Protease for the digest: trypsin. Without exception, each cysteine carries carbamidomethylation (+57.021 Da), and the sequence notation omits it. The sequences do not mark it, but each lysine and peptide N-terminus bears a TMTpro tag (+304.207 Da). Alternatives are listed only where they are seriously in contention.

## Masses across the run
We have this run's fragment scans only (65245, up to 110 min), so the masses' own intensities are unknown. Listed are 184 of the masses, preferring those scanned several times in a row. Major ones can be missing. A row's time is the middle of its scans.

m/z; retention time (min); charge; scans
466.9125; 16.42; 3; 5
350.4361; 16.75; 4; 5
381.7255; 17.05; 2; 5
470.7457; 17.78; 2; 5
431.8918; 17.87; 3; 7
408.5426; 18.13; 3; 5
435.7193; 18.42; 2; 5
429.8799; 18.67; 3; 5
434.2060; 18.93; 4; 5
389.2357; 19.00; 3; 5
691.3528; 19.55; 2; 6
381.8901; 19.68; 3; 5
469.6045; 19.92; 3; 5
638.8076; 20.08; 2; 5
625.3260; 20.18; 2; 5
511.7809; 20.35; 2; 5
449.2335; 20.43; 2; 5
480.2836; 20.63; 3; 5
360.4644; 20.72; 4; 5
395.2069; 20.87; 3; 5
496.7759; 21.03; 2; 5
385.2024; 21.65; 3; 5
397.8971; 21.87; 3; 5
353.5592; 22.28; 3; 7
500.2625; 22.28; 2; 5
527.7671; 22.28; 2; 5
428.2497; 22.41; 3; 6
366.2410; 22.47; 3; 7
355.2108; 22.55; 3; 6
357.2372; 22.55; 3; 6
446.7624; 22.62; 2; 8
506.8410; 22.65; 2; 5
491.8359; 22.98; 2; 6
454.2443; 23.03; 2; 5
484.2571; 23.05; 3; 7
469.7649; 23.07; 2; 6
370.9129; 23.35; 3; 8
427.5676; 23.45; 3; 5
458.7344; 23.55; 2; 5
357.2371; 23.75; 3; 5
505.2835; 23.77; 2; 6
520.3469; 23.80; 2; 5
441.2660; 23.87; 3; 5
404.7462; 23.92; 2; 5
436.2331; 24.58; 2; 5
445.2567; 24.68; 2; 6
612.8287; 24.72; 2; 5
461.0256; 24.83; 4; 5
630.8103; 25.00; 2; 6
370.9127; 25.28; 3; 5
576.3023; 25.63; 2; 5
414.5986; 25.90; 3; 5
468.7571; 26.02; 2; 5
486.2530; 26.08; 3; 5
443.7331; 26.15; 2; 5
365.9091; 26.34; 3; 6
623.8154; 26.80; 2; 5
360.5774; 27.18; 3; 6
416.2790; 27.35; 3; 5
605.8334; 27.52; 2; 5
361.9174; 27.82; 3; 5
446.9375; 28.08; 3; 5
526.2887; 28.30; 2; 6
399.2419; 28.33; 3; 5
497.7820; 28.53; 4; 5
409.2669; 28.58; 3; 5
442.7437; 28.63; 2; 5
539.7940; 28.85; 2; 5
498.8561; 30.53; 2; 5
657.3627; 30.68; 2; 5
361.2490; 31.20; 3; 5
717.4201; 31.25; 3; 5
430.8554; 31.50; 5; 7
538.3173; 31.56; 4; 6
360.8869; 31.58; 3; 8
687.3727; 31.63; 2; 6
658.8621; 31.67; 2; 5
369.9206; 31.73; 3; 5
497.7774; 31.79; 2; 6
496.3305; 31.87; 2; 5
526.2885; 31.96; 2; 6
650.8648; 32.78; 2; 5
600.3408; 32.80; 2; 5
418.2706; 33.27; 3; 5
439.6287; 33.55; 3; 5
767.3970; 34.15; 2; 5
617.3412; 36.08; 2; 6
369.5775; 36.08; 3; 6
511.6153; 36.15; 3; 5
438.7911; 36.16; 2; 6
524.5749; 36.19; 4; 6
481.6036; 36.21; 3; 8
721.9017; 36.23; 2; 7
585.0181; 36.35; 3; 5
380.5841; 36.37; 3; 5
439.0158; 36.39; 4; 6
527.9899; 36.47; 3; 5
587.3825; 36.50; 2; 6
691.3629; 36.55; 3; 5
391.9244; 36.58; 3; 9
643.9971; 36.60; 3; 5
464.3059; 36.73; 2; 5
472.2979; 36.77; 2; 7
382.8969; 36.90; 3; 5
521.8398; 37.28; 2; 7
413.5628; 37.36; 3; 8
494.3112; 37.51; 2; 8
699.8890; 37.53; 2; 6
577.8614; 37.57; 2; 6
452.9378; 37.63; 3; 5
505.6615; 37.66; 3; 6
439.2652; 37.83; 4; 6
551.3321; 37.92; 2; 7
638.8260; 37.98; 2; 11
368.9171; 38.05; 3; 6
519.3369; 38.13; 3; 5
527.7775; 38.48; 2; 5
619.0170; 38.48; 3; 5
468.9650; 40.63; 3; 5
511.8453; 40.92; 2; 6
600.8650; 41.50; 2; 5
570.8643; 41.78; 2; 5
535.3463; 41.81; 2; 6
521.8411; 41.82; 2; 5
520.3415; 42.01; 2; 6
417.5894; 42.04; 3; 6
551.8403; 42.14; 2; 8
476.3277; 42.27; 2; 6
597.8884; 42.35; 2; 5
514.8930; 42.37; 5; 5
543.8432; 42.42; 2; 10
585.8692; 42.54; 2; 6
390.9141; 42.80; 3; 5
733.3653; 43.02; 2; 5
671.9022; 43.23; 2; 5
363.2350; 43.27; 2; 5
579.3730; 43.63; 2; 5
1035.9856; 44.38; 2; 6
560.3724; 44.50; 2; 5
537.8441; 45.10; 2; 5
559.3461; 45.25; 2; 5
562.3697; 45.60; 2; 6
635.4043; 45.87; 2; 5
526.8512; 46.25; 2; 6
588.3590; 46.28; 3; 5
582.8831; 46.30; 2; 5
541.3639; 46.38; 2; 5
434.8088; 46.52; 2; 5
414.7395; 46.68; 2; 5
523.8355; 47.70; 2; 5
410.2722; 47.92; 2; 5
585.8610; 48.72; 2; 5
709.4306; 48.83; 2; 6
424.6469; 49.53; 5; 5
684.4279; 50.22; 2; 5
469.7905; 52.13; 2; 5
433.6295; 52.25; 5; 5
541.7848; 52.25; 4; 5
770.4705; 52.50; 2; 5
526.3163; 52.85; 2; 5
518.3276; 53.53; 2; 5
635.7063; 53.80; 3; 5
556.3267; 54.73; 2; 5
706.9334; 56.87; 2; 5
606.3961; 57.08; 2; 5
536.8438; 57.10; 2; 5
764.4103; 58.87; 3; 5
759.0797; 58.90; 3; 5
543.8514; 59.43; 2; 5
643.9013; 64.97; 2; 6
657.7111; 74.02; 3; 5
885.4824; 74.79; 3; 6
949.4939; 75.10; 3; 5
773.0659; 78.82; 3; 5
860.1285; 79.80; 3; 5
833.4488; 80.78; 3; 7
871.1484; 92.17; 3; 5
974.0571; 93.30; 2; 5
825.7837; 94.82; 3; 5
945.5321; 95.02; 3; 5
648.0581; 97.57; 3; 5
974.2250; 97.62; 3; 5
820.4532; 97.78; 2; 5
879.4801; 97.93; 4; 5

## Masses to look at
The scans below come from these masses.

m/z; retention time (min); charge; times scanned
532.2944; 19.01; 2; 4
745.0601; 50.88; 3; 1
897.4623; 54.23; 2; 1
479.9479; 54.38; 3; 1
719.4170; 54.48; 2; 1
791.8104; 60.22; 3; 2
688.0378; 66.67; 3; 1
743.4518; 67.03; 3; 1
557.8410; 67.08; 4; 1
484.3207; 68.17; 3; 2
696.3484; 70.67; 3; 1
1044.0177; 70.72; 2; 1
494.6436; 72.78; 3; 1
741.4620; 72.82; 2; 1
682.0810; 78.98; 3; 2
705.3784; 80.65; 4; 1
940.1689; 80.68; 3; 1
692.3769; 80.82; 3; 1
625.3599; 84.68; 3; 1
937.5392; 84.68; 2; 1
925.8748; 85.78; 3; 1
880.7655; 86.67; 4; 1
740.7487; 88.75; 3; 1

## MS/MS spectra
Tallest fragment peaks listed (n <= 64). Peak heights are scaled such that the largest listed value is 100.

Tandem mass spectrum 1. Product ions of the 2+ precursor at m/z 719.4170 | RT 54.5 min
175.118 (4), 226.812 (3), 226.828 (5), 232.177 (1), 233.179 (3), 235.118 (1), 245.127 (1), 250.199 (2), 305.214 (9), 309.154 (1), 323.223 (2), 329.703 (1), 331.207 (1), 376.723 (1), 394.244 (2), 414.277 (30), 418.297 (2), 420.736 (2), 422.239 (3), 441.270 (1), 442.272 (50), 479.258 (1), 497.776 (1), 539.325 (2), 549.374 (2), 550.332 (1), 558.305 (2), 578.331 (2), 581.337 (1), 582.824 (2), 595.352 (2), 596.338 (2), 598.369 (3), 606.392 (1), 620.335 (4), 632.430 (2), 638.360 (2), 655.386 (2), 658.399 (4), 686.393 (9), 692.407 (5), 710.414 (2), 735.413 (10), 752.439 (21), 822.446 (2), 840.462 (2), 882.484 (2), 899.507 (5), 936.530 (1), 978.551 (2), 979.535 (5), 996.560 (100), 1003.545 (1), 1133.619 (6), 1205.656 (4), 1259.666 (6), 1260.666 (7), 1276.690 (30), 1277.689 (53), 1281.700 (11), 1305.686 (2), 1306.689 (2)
Peptide: HPFPGPGLGVR
Certainty: very strong, 99%
Peak annotations:
- 175.118: y1
- 245.127: int. PF
- 305.214: intact tag
- 309.154: int. PGPG
- 331.207: y3
- 376.723: y8²⁺
- 414.277: a1
- 420.736: b5²⁺
- 422.239: int. PGPGL
- 442.272: b1
- 479.258: int. PGPGLG
- 497.776: b7²⁺
- 539.325: b2
- 581.337: y6-NH3
- 582.824: b9²⁺
- 598.369: y6
- 638.360: y7-NH3
- 655.386: y7
- 658.399: a3
- 686.393: b3
- 710.414: precursor-H2O²⁺
- 735.413: y8-NH3
- 752.439: y8
- 840.462: b5
- 882.484: y9-NH3
- 899.507: y9
- 979.535: y10-NH3
- 996.560: y10

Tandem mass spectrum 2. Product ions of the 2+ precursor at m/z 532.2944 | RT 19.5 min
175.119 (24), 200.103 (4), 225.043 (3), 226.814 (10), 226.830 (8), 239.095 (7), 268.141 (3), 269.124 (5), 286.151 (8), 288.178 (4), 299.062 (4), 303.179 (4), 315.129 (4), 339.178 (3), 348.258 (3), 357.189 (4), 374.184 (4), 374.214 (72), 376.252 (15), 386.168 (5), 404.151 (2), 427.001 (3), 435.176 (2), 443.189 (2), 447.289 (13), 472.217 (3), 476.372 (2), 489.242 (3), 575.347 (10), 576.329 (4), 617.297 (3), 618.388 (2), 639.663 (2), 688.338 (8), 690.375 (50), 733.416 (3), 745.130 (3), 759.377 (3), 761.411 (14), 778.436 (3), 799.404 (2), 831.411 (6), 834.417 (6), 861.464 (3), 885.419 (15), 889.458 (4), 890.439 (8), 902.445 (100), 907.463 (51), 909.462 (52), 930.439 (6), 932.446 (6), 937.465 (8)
Peptide: AAQN(deam)AQR
Certainty: very strong, 99%
Peak annotations:
- 175.119: y1
- 286.151: y2-NH3
- 303.179: y2
- 315.129: int. AQN(deam)
- 348.258: a1
- 357.189: y3-NH3
- 374.214: y3
- 376.252: b1
- 386.168: int. AQN(deam)A
- 443.189: int. QN(deam)AQ
- 447.289: b2
- 472.217: y4-NH3
- 489.242: y4
- 575.347: b3
- 617.297: y5
- 688.338: y6
- 690.375: b4
- 733.416: a5
- 761.411: b5

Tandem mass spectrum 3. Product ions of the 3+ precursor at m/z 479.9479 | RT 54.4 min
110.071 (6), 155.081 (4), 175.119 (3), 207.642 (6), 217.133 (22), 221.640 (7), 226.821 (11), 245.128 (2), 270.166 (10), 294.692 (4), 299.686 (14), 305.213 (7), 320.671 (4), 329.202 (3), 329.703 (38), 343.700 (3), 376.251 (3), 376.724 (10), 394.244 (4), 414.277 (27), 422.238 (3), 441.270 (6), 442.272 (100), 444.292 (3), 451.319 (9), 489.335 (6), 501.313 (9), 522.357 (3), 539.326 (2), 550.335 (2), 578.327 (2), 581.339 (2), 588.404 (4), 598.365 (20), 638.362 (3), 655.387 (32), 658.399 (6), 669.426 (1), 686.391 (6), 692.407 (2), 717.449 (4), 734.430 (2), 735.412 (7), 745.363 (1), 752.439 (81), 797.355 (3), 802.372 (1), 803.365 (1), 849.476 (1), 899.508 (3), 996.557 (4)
The same neutral mass as scan 1, in a different charge state and at about the same time. Recurring here: that scan's b3, y1, y6, y7, y8, y8²⁺, y9 and y10.
Peptide: HPFPGPGLGVR
Certainty: very strong, 99%
Peak annotations:
- 110.071: immonium H
- 155.081: int. PG
- 175.119: y1
- 217.133: int. PF-CO
- 221.640: b1²⁺
- 245.128: int. PF
- 270.166: b2²⁺
- 299.686: y6²⁺
- 305.213: intact tag
- 343.700: b3²⁺
- 376.724: y8²⁺
- 414.277: a1
- 422.238: int. PGPGL
- 442.272: b1
- 444.292: y4
- 501.313: y5
- 539.326: b2
- 581.339: y6-NH3
- 598.365: y6
- 638.362: y7-NH3
- 655.387: y7
- 658.399: a3
- 686.391: b3
- 735.412: y8-NH3
- 752.439: y8
- 899.508: y9
- 996.557: y10

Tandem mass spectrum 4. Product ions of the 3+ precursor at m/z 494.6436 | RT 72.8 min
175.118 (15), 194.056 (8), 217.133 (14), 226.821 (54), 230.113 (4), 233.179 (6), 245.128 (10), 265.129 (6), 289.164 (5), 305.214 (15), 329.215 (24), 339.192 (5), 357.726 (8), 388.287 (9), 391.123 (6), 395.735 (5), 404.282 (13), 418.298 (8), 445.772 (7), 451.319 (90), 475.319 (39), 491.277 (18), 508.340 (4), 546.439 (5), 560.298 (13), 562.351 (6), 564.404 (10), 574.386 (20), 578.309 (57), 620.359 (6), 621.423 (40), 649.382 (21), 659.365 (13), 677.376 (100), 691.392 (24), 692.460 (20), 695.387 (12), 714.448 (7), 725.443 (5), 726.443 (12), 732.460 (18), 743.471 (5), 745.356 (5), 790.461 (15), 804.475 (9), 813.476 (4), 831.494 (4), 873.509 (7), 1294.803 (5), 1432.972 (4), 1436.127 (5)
Peptide: ADSVLAGLK
Certainty: very strong, 99%
Peak annotations:
- 305.214: intact tag
- 451.319: y1
- 491.277: b2
- 560.298: b3-H2O
- 564.404: y2
- 578.309: b3
- 621.423: y3
- 649.382: a4
- 659.365: b4-H2O
- 677.376: b4
- 692.460: y4
- 790.461: b5

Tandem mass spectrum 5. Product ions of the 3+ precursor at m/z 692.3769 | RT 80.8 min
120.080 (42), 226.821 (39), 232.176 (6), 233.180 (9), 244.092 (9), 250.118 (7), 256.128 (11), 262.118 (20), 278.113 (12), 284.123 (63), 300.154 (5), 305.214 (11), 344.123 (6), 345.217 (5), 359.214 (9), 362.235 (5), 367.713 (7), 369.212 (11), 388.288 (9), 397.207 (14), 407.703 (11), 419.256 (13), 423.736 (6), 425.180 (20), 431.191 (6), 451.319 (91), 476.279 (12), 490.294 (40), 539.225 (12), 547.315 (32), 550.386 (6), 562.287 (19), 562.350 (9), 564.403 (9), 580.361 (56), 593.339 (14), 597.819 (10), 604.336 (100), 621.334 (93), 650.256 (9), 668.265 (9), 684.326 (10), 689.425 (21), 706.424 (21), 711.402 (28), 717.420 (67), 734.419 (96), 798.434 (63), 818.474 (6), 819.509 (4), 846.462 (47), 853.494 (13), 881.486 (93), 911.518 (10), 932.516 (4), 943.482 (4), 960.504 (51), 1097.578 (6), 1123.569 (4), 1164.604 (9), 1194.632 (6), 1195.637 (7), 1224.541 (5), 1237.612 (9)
Peptide: GQMIFPGEISMEK
Certainty: very strong, 99%
Peak annotations:
- 120.080: immonium F
- 284.123: int. PGE
- 300.154: int. GEI
- 305.214: intact tag
- 362.235: b1
- 397.207: int. PGEI
- 431.191: int. FPGE
- 451.319: y1
- 490.294: b2
- 562.350: y2-H2O
- 580.361: y2
- 593.339: a3
- 597.819: y8²⁺
- 621.334: b3
- 706.424: a4
- 711.402: y3
- 734.419: b4
- 798.434: y4
- 853.494: a5
- 881.486: b5
- 911.518: y5
- 1097.578: y7
- 1164.604: b8
- 1194.632: y8
- 1195.637: y8 13C

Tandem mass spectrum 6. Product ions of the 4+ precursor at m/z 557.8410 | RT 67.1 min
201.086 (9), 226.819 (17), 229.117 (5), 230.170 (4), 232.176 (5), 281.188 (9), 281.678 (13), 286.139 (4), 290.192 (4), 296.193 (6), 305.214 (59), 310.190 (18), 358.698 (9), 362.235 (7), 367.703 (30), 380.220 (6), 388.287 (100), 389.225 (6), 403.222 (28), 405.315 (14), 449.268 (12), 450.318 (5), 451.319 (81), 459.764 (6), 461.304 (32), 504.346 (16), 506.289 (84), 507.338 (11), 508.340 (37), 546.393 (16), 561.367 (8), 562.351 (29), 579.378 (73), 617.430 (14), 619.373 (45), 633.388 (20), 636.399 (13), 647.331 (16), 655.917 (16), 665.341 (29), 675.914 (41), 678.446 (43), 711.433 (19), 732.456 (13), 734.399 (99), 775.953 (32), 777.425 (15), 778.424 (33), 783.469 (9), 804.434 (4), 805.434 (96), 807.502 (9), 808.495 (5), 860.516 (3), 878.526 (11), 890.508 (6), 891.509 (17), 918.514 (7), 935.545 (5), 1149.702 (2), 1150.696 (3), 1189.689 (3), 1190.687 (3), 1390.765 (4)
Peptide: GSGIDALKAEVQK
Certainty: very strong, 99%
Peak annotations:
- 201.086: int. AE
- 229.117: int. ID
- 281.678: y2-NH3²⁺
- 286.139: int. GID
- 290.192: y2²⁺
- 305.214: intact tag
- 362.235: b1
- 449.268: b2
- 451.319: y1
- 504.346: int. KA
- 506.289: b3
- 546.393: int. LK
- 561.367: y2-H2O
- 562.351: y2-NH3
- 579.378: y2
- 617.430: int. ALK
- 619.373: b4
- 633.388: int. KAE
- 655.917: y6²⁺
- 675.914: b8²⁺
- 678.446: y3
- 711.433: b9²⁺
- 732.456: int. DALK
- 734.399: b5
- 775.953: b10²⁺
- 805.434: b6
- 860.516: y5-H2O
- 878.526: y5
- 918.514: b7

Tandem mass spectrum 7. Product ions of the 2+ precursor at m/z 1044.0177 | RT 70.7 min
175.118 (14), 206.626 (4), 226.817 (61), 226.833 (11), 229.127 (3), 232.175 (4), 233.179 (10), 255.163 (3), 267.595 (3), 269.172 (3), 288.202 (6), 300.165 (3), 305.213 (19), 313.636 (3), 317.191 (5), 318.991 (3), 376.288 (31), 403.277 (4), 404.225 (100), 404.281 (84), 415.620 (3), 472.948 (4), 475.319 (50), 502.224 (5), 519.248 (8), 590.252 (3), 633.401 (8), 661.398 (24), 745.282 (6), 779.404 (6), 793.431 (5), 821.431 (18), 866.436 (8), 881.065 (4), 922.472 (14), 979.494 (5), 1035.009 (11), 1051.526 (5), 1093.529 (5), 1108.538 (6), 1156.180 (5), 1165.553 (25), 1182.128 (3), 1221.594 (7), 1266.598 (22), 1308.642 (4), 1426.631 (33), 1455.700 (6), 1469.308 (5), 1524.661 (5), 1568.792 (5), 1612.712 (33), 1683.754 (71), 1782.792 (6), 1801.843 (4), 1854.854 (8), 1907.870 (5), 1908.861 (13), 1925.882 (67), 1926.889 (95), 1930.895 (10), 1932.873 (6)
Peptide: VAWCTGGGQSFIDSAAR
Certainty: very strong, 99%
Peak annotations:
- 175.118: y1
- 229.127: y2-NH3
- 300.165: y3-NH3
- 305.213: intact tag
- 317.191: y3
- 376.288: a1
- 404.225: y4
- 404.281: b1
- 475.319: b2
- 502.224: y5-NH3
- 519.248: y5
- 633.401: a3
- 661.398: b3
- 779.404: y7
- 793.431: a4
- 821.431: b4
- 866.436: y8
- 922.472: b5
- 979.494: b6
- 1035.009: precursor-H2O²⁺
- 1051.526: y10
- 1093.529: b8
- 1108.538: y11
- 1165.553: y12
- 1221.594: b9
- 1266.598: y13
- 1308.642: b10
- 1426.631: y14
- 1455.700: b11
- 1568.792: b12
- 1612.712: y15
- 1683.754: y16

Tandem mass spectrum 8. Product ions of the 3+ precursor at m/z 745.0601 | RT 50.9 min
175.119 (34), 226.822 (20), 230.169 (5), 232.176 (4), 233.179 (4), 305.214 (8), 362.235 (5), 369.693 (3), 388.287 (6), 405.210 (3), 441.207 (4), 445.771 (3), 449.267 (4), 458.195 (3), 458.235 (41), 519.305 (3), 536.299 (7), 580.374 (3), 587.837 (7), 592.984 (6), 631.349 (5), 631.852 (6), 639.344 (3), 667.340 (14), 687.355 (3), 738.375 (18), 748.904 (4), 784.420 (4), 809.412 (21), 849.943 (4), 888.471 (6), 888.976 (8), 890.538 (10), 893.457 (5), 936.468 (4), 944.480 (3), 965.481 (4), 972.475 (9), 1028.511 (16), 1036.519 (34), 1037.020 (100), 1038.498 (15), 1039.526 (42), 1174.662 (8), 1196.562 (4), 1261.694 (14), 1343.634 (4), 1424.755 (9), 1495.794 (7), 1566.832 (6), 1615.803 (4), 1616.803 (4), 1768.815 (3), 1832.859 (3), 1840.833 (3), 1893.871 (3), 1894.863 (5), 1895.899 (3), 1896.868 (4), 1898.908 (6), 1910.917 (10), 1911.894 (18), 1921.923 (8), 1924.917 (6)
Peptide: GSSMAAYSHFKPADR
Certainty: very strong, 99%
Peak annotations:
- 175.119: y1
- 305.214: intact tag
- 362.235: b1
- 441.207: y4-NH3
- 445.771: y5²⁺
- 449.267: b2
- 458.235: y4
- 519.305: y6²⁺
- 536.299: b3
- 587.837: y7²⁺
- 631.349: y8²⁺
- 631.852: y8²⁺ 13C
- 639.344: a4
- 667.340: b4
- 738.375: b5
- 809.412: b6
- 888.471: b11²⁺
- 888.976: b11²⁺ 13C
- 890.538: y5
- 936.468: y14²⁺
- 944.480: a7
- 972.475: b7
- 1174.662: y7
- 1196.562: b9
- 1261.694: y8
- 1343.634: b10
- 1424.755: y9
- 1495.794: y10
- 1566.832: y11

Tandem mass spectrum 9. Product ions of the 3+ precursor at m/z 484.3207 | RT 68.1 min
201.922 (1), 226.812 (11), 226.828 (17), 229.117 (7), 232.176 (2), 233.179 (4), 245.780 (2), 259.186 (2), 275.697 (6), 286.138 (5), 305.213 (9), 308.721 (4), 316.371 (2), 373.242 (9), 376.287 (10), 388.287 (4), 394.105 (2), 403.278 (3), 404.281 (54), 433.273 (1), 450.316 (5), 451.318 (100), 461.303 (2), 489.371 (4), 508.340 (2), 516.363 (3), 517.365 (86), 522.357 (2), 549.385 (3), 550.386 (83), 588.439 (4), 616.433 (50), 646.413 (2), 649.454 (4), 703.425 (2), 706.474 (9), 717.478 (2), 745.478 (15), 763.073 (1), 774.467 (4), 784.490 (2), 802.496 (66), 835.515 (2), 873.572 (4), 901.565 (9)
Peptide: VIVEGVVK
Certainty: very strong, 99%
Peak annotations:
- 229.117: int. VE
- 275.697: y2²⁺
- 286.138: int. VEG
- 305.213: intact tag
- 376.287: a1
- 404.281: b1
- 451.318: y1
- 489.371: a2
- 517.365: b2
- 550.386: y2
- 588.439: a3
- 616.433: b3
- 649.454: y3
- 706.474: y4
- 717.478: a4
- 745.478: b4
- 784.490: b5-H2O
- 802.496: b5
- 835.515: y5
- 873.572: a6
- 901.565: b6

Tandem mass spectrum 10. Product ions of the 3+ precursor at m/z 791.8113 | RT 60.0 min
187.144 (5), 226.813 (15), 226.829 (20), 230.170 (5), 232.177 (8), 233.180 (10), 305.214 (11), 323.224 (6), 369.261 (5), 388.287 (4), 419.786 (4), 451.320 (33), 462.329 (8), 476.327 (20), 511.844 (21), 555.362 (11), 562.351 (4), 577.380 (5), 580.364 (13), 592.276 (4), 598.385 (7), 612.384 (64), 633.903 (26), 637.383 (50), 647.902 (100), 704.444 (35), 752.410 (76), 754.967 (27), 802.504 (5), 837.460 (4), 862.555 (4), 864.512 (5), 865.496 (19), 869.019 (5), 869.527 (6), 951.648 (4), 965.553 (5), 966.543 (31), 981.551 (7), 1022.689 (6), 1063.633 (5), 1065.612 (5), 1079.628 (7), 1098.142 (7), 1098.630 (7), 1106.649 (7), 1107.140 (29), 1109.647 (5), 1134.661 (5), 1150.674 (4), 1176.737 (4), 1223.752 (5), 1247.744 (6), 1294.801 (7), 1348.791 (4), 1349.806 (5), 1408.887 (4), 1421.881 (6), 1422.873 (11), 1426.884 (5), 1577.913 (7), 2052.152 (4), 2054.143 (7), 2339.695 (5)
Peptide: KTIASNAITIN(deam)GEK
Certainty: very strong, 99%
Peak annotations:
- 305.214: intact tag
- 369.261: b1²⁺
- 419.786: b2²⁺
- 451.320: y1
- 476.327: b3²⁺
- 511.844: b4²⁺
- 555.362: b5²⁺
- 562.351: y2-H2O
- 580.364: y2
- 612.384: b6²⁺
- 637.383: y3
- 647.902: b7²⁺
- 704.444: b8²⁺
- 752.410: y4
- 754.967: b9²⁺
- 802.504: b10-H2O²⁺
- 865.496: y5
- 869.019: b11²⁺
- 869.527: b11²⁺ 13C
- 951.648: b3
- 966.543: y6
- 1022.689: b4
- 1079.628: y7
- 1150.674: y8
- 1223.752: b6
- 1294.801: b7

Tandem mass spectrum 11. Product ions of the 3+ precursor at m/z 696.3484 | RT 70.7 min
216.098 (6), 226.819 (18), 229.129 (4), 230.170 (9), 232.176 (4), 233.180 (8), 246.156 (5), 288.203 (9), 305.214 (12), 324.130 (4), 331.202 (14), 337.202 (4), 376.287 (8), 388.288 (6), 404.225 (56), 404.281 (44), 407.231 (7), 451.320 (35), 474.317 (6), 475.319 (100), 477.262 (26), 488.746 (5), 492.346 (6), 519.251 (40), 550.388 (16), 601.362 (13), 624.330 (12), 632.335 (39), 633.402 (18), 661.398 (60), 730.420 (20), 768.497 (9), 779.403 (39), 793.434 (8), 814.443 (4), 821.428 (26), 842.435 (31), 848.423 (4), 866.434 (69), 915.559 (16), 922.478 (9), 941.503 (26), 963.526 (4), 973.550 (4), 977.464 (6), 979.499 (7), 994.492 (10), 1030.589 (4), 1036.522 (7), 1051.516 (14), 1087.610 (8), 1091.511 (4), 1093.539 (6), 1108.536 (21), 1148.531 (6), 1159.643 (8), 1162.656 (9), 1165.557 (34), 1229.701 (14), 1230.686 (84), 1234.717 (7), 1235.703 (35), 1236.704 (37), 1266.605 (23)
The same neutral mass as scan 7, at another charge and at about the same time. The peaks in common include scan 7's y4, y5, y7, y8, y10, y11, y12 and y13.
Peptide: VAWCTGGGQSFIDSAAR
Certainty: very strong, 99%
Peak annotations:
- 216.098: int. QS
- 229.129: y2-NH3
- 246.156: y2
- 305.214: intact tag
- 376.287: a1
- 404.225: y4
- 404.281: b1
- 475.319: b2
- 488.746: y9-H2O²⁺
- 519.251: y5
- 632.335: y6
- 633.402: a3
- 661.398: b3
- 779.403: y7
- 793.434: a4
- 821.428: b4
- 848.423: y8-H2O
- 866.434: y8
- 922.478: b5
- 977.464: y9-NH3
- 979.499: b6
- 994.492: y9
- 1036.522: b7
- 1051.516: y10
- 1091.511: y11-NH3
- 1093.539: b8
- 1108.536: y11
- 1148.531: y12-NH3
- 1165.557: y12
- 1266.605: y13
Likely interfering peptide: GDFAFVK (2+), giving y1 451.320, b2 477.262, y2 550.388, b3 624.330, y4 768.497, b5 842.435, y5 915.559, b6 941.503, y6 1030.589

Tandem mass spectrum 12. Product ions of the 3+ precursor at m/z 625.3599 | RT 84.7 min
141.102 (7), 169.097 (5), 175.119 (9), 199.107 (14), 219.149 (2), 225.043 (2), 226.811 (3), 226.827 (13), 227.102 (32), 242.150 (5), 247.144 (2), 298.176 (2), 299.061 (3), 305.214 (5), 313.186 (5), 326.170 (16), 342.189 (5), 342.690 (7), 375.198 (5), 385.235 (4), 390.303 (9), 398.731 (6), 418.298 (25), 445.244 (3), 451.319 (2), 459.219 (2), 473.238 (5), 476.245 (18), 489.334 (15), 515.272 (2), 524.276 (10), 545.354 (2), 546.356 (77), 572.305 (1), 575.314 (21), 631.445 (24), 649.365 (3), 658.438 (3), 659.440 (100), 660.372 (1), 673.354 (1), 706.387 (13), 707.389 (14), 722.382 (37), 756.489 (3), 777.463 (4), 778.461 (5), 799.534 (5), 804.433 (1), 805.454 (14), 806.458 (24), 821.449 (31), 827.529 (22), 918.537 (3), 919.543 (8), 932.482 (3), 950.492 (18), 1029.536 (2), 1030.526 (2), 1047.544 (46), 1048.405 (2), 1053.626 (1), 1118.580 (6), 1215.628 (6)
Peptide: IAGLPAPEVFVTAER
Certainty: very strong, 99%
Peak annotations:
- 141.102: int. PA-CO
- 169.097: int. PA
- 175.119: y1
- 199.107: int. PE-CO
- 219.149: int. VF-CO
- 227.102: int. PE
- 242.150: int. AGL
- 247.144: int. VF
- 305.214: intact tag
- 326.170: int. PEV
- 375.198: y3
- 390.303: a1
- 418.298: b1
- 459.219: y4-NH3
- 473.238: int. PEVF
- 476.245: y4
- 489.334: b2
- 515.272: y9-H2O²⁺
- 524.276: y9²⁺
- 546.356: b3
- 572.305: int. PEVFV
- 575.314: y5
- 631.445: a4
- 659.440: b4
- 673.354: int. PEVFVT
- 722.382: y6
- 756.489: b5
- 799.534: a6
- 821.449: y7
- 827.529: b6
- 932.482: y8-H2O
- 950.492: y8
- 1029.536: y9-H2O
- 1030.526: y9-NH3
- 1047.544: y9
- 1053.626: b8
- 1118.580: y10
- 1215.628: y11

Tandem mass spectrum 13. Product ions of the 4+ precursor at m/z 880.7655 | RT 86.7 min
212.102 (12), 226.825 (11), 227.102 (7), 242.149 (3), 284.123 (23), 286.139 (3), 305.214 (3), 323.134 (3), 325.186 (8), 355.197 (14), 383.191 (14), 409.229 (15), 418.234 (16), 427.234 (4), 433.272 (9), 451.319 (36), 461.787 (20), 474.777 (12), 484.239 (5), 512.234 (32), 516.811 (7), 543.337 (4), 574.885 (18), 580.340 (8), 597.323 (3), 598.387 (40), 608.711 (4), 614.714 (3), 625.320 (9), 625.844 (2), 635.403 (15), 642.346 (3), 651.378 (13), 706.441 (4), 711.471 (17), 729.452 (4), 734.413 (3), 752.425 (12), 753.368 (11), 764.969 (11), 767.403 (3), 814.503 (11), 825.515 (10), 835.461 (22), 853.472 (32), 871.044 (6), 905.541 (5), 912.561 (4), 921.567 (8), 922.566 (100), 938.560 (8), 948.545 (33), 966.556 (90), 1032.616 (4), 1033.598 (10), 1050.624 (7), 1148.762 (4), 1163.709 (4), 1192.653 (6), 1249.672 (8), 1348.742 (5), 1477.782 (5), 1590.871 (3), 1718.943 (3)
Peptide: QKVALPPDAVLTVTLSDASLADAPSK
Certainty: strong, 90%
Peak annotations:
- 305.214: intact tag
- 433.272: b1
- 451.319: y1
- 574.885: b5²⁺
- 635.403: y3
- 706.441: y4
- 729.452: b8²⁺
- 764.969: b9²⁺
- 814.503: b10²⁺
- 871.044: b11²⁺
- 912.561: b12-H2O²⁺
- 921.567: b12²⁺
- 1148.762: b5

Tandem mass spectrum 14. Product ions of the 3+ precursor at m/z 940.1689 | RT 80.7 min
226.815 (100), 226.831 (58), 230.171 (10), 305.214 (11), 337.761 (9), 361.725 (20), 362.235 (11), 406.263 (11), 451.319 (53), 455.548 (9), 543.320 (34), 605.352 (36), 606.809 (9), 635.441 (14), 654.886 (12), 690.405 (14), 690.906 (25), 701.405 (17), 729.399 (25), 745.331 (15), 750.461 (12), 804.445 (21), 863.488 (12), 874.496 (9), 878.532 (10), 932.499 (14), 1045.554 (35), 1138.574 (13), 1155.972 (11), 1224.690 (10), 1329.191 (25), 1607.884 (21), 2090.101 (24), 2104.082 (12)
Peptide: THWPEANAPGWFVALDRDK
Certainty: strong, 90%
Peak annotations:
- 305.214: intact tag
- 361.725: y3²⁺
- 406.263: b1
- 451.319: y1
- 543.320: b2
- 701.405: a3
- 729.399: b3
- 804.445: y11²⁺
- 932.499: y14²⁺
- 1045.554: y16²⁺
- 1138.574: y17²⁺
- 1607.884: y11
- 2090.101: y16

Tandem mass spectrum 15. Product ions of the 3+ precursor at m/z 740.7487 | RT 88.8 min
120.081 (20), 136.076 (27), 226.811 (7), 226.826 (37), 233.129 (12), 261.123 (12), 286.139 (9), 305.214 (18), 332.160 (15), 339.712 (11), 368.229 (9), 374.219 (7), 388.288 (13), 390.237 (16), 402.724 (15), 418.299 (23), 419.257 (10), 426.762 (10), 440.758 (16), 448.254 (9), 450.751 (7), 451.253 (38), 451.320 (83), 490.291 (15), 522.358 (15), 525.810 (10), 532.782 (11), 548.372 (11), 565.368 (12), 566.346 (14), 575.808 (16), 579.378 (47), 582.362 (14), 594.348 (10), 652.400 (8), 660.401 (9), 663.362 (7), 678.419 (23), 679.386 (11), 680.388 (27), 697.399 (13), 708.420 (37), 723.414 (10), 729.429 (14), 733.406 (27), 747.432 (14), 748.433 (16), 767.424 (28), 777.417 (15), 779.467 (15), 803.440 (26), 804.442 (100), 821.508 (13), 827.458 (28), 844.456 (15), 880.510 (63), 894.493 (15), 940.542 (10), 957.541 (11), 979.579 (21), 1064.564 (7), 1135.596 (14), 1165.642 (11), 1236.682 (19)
Peptide: M(ox)ILTDQQILDFMK
Certainty: very strong, 99%
Peak annotations:
- 120.081: immonium F
- 305.214: intact tag
- 451.320: y1
- 582.362: y2
- 678.419: b3
- 729.429: y3
- 779.467: b4
- 844.456: y4
- 894.493: b5
- 957.541: y5
Likely interfering peptide: IAEDAPYAFLFNDK (3+), giving y2 566.346, y3 680.388, b4 733.406, b5 804.442, y4 827.458, y5 940.542, b7 1064.564, b8 1135.596

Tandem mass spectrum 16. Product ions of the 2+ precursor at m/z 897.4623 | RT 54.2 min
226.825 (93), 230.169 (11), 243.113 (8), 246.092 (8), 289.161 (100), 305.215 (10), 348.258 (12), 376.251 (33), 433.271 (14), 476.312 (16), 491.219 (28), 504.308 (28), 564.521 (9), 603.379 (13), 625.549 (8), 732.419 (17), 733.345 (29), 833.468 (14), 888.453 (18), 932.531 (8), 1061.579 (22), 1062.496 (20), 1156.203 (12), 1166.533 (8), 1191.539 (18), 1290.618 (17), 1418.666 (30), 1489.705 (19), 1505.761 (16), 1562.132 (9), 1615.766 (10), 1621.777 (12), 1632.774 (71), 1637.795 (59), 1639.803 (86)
Peptide: AGAVETVELESDNR
Certainty: very strong, 99%
Peak annotations:
- 289.161: y2
- 305.215: intact tag
- 348.258: a1
- 376.251: b1
- 433.271: b2
- 476.312: a3
- 491.219: y4
- 504.308: b3
- 603.379: b4
- 732.419: b5
- 733.345: y6
- 833.468: b6
- 888.453: precursor-H2O²⁺
- 932.531: b7
- 1061.579: b8
- 1062.496: y9
- 1191.539: y10
- 1290.618: y11
- 1418.666: y13
- 1505.761: b12

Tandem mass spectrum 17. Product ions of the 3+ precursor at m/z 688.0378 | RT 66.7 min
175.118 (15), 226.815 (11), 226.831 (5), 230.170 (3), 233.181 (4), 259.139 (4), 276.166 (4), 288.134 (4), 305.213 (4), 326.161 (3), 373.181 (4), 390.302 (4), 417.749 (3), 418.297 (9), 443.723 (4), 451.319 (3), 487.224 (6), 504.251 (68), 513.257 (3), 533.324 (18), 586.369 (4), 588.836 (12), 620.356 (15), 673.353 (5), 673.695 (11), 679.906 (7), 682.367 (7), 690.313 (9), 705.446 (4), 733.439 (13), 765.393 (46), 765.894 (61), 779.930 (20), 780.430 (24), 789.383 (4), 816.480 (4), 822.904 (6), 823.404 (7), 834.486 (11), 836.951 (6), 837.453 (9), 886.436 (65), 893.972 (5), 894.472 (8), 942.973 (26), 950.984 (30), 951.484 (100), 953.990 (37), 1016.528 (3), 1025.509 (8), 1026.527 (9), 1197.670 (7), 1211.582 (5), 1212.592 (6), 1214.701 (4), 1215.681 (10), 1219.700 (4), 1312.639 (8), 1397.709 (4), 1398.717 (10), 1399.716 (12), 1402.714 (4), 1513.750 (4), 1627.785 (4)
Peptide: LDSITWRPVADNNTR
Certainty: very strong, 99%
Peak annotations:
- 175.118: y1
- 259.139: y2-NH3
- 276.166: y2
- 288.134: int. TW
- 305.213: intact tag
- 373.181: y3-NH3
- 390.302: a1
- 418.297: b1
- 443.723: y8²⁺
- 487.224: y4-NH3
- 504.251: y4
- 513.257: y9-NH3²⁺
- 533.324: b2
- 588.836: b7²⁺
- 620.356: b3
- 682.367: precursor-NH3³⁺
- 690.313: y6
- 705.446: a4
- 733.439: b4
- 765.393: y13²⁺
- 765.894: y13²⁺ 13C
- 779.930: b11²⁺
- 780.430: b11²⁺ 13C
- 789.383: y7
- 816.480: b5-H2O
- 822.904: y14²⁺
- 823.404: y14²⁺ 13C
- 834.486: b5
- 836.951: b12²⁺
- 837.453: b12²⁺ 13C
- 886.436: y8
- 893.972: b13²⁺
- 894.472: b13²⁺ 13C
- 1025.509: y9-NH3
- 1211.582: y10-NH3
- 1212.592: y10-NH3 13C
- 1312.639: y11-NH3
- 1627.785: y14-NH3

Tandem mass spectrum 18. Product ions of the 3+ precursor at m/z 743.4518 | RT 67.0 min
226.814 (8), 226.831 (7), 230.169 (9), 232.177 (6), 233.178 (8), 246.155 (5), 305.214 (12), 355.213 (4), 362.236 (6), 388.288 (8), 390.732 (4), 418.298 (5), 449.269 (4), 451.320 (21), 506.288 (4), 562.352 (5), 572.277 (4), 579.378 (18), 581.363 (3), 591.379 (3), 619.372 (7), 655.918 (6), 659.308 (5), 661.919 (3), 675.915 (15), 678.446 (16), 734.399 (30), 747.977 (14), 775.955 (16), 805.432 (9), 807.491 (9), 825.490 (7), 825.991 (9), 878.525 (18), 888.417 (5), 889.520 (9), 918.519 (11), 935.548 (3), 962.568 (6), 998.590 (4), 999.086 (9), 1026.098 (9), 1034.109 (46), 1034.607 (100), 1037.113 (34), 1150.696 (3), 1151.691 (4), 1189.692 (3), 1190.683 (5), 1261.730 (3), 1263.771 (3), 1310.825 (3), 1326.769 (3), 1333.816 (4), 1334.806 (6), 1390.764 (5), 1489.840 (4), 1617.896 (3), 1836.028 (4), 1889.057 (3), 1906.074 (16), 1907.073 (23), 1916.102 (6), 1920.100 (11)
Same neutral mass as scan 6, at another charge and at about the same time. Shared peaks include scan 6's b7, b8²⁺, b10²⁺, y1, y2, y3, y5 and y6²⁺.
Peptide: GSGIDALKAEVQK
Certainty: very strong, 99%
Peak annotations:
- 305.214: intact tag
- 362.236: b1
- 449.269: b2
- 451.320: y1
- 506.288: b3
- 562.352: y2-NH3
- 579.378: y2
- 591.379: a4
- 619.372: b4
- 655.918: y6²⁺
- 675.915: b8²⁺
- 678.446: y3
- 734.399: b5
- 747.977: y8²⁺
- 775.955: b10²⁺
- 805.432: b6
- 807.491: y4
- 825.490: b11²⁺
- 825.991: b11²⁺ 13C
- 878.525: y5
- 889.520: b12²⁺
- 918.519: b7
- 1310.825: y6

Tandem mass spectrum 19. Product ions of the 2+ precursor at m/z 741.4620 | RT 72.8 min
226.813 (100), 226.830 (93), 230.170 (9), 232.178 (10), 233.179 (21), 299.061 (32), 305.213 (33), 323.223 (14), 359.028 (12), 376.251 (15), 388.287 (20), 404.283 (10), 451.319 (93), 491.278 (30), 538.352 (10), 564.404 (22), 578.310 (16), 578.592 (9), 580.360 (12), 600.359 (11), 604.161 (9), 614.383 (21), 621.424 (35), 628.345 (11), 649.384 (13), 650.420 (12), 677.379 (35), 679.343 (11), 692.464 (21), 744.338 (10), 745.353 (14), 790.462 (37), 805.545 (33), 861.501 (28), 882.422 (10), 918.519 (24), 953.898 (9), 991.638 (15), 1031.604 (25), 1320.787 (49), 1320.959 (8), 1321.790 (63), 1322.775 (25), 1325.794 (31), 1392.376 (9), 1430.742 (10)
Same neutral mass as scan 4, in a different charge state and at about the same time. Shared peaks include that scan's b2, b3, b4, b5, y1, y2, y3 and y4.
Peptide: ADSVLAGLK
Certainty: very strong, 99%
Peak annotations:
- 305.213: intact tag
- 376.251: b1
- 451.319: y1
- 491.278: b2
- 564.404: y2
- 578.310: b3
- 621.424: y3
- 649.384: a4
- 677.379: b4
- 692.464: y4
- 790.462: b5
- 805.545: y5
- 861.501: b6
- 918.519: b7
- 991.638: y7
- 1031.604: b8

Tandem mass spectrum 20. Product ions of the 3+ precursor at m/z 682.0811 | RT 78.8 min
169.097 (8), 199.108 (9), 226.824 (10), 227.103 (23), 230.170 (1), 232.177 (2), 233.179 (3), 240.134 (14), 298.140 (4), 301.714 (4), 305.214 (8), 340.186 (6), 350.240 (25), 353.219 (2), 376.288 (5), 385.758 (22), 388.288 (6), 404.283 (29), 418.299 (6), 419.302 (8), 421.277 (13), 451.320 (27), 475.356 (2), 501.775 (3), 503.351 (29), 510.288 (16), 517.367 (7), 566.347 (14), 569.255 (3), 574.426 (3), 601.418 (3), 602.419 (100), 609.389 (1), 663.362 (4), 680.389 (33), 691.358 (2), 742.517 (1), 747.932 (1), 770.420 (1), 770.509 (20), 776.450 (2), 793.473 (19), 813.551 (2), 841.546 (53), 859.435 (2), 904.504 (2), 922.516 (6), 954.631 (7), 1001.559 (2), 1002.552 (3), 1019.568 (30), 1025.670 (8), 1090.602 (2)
Peptide: VVVPAAIAPEINDK
Certainty: very strong, 99%
Peak annotations:
- 169.097: int. PA
- 199.108: int. PE-CO
- 227.103: int. PE
- 240.134: int. PAA
- 298.140: int. APE
- 305.214: intact tag
- 340.186: int. PEI
- 353.219: int. PAAI
- 376.288: a1
- 404.283: b1
- 451.320: y1
- 475.356: a2
- 501.775: y6-NH3²⁺
- 503.351: b2
- 510.288: y6²⁺
- 566.347: y2
- 569.255: int. PEIND
- 574.426: a3
- 602.419: b3
- 663.362: y3-NH3
- 680.389: y3
- 742.517: a5
- 770.509: b5
- 776.450: y4-NH3
- 793.473: y4
- 813.551: a6
- 841.546: b6
- 904.504: y5-H2O
- 922.516: y5
- 954.631: b7
- 1001.559: y6-H2O
- 1019.568: y6
- 1025.670: b8
- 1090.602: y7

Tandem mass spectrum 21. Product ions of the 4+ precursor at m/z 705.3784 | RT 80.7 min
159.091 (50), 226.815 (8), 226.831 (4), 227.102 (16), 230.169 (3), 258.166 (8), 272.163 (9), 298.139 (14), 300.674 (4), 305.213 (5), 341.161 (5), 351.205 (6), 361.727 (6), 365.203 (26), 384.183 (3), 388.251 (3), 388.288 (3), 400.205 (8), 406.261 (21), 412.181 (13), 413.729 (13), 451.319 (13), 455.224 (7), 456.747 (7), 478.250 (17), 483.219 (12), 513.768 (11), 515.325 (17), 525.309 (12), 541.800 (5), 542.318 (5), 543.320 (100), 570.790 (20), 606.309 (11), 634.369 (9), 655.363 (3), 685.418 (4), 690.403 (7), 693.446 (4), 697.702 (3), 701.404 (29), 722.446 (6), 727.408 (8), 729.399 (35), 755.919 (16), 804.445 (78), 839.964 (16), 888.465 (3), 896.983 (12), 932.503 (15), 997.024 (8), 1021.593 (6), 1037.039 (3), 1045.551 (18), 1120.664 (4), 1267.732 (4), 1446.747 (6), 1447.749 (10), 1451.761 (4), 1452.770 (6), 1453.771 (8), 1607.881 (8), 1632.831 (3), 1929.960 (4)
The same neutral mass as scan 14, at another charge and at about the same time. The peaks in common include scan 14's b2, b3, y1, y3²⁺, y11, y11²⁺, y14²⁺ and y16²⁺.
Peptide: THWPEANAPGWFVALDRDK
Certainty: very strong, 99%
Peak annotations:
- 159.091: immonium W
- 227.102: int. PE
- 272.163: b2²⁺
- 298.139: int. PEA
- 305.213: intact tag
- 341.161: int. PGW
- 361.727: y3²⁺
- 365.203: b3²⁺
- 406.261: b1
- 412.181: int. PEAN
- 413.729: b4²⁺
- 451.319: y1
- 478.250: b5²⁺
- 483.219: int. PEANA
- 513.768: b6²⁺
- 515.325: a2
- 525.309: b2-H2O
- 543.320: b2
- 570.790: b7²⁺
- 606.309: b8²⁺
- 634.369: y8²⁺
- 701.404: a3
- 722.446: y3
- 727.408: y9²⁺
- 729.399: b3
- 755.919: y10²⁺
- 804.445: y11²⁺
- 839.964: y12²⁺
- 888.465: y13-NH3²⁺
- 896.983: y13²⁺
- 932.503: y14²⁺
- 997.024: y15²⁺
- 1021.593: y6
- 1037.039: y16-NH3²⁺
- 1045.551: y16²⁺
- 1120.664: y7
- 1267.732: y8
- 1607.881: y11

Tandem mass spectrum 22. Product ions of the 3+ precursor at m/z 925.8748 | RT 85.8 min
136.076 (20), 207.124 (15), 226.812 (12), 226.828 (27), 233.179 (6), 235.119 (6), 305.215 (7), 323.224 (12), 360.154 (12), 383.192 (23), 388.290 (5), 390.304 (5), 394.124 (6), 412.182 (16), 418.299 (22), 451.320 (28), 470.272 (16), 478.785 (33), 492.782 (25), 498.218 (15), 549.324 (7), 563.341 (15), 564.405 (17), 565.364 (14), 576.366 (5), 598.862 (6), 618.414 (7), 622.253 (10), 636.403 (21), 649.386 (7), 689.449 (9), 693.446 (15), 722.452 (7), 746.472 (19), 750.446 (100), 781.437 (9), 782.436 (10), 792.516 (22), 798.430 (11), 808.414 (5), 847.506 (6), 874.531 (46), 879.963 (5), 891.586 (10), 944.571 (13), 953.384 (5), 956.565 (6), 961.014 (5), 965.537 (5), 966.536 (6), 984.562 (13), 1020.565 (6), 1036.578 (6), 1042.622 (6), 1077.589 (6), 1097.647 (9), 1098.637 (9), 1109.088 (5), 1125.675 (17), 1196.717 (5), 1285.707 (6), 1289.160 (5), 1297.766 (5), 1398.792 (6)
Peptide: LSLQQPAGADLAQSSLVVELK
Certainty: very strong, 99%
Peak annotations:
- 305.215: intact tag
- 390.304: a1
- 412.182: int. PAGAD
- 418.299: b1
- 451.320: y1
- 564.405: y2
- 618.414: b3
- 693.446: y3
- 746.472: b4
- 792.516: y4
- 874.531: b5
- 891.586: y5
- 1042.622: b7
- 1285.707: b10
- 1398.792: b11

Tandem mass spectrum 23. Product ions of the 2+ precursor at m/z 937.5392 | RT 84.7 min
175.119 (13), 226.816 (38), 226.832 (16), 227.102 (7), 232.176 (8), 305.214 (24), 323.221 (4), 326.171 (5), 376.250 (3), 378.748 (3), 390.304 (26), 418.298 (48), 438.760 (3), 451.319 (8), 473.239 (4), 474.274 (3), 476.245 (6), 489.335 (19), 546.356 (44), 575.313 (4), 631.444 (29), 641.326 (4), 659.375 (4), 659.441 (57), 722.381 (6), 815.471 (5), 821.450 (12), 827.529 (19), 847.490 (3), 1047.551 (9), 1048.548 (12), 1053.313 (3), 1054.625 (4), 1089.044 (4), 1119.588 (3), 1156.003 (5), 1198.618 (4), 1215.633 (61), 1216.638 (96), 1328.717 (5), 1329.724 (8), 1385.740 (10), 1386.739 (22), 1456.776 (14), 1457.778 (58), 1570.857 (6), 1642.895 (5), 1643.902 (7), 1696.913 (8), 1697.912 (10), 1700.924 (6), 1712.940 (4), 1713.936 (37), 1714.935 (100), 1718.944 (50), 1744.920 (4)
Same neutral mass as scan 12, at another charge and at about the same time. The peaks in common include that scan's b6, y1, y4, y5, y6, y7, y9 and y11.
Peptide: IAGLPAPEVFVTAER
Certainty: very strong, 99%
Peak annotations:
- 175.119: y1
- 305.214: intact tag
- 326.171: int. PEV
- 390.304: a1
- 418.298: b1
- 473.239: int. PEVF
- 476.245: y4
- 489.335: b2
- 546.356: b3
- 575.313: y5
- 631.444: a4
- 641.326: int. PAPEVF
- 659.441: b4
- 722.381: y6
- 821.450: y7
- 827.529: b6
- 1047.551: y9
- 1048.548: y9 13C
- 1198.618: y11-NH3
- 1215.633: y11
- 1328.717: y12
- 1329.724: y12 13C
- 1385.740: y13
- 1456.776: y14

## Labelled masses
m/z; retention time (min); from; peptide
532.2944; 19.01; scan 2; AAQN(deam)AQR
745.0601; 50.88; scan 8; GSSMAAYSHFKPADR
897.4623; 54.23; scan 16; AGAVETVELESDNR
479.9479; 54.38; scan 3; HPFPGPGLGVR
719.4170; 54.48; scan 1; HPFPGPGLGVR
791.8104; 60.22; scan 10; KTIASNAITIN(deam)GEK
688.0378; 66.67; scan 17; LDSITWRPVADNNTR
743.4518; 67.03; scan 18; GSGIDALKAEVQK
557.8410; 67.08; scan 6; GSGIDALKAEVQK
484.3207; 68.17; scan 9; VIVEGVVK
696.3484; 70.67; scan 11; VAWCTGGGQSFIDSAAR
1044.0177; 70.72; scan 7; VAWCTGGGQSFIDSAAR
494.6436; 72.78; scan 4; ADSVLAGLK
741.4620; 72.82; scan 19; ADSVLAGLK
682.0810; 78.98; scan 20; VVVPAAIAPEINDK
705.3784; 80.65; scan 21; THWPEANAPGWFVALDRDK
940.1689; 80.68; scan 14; THWPEANAPGWFVALDRDK
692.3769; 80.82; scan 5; GQMIFPGEISMEK
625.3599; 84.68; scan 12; IAGLPAPEVFVTAER
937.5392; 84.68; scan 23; IAGLPAPEVFVTAER
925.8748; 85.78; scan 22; LSLQQPAGADLAQSSLVVELK
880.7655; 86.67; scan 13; QKVALPPDAVLTVTLSDASLADAPSK
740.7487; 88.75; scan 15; M(ox)ILTDQQILDFMK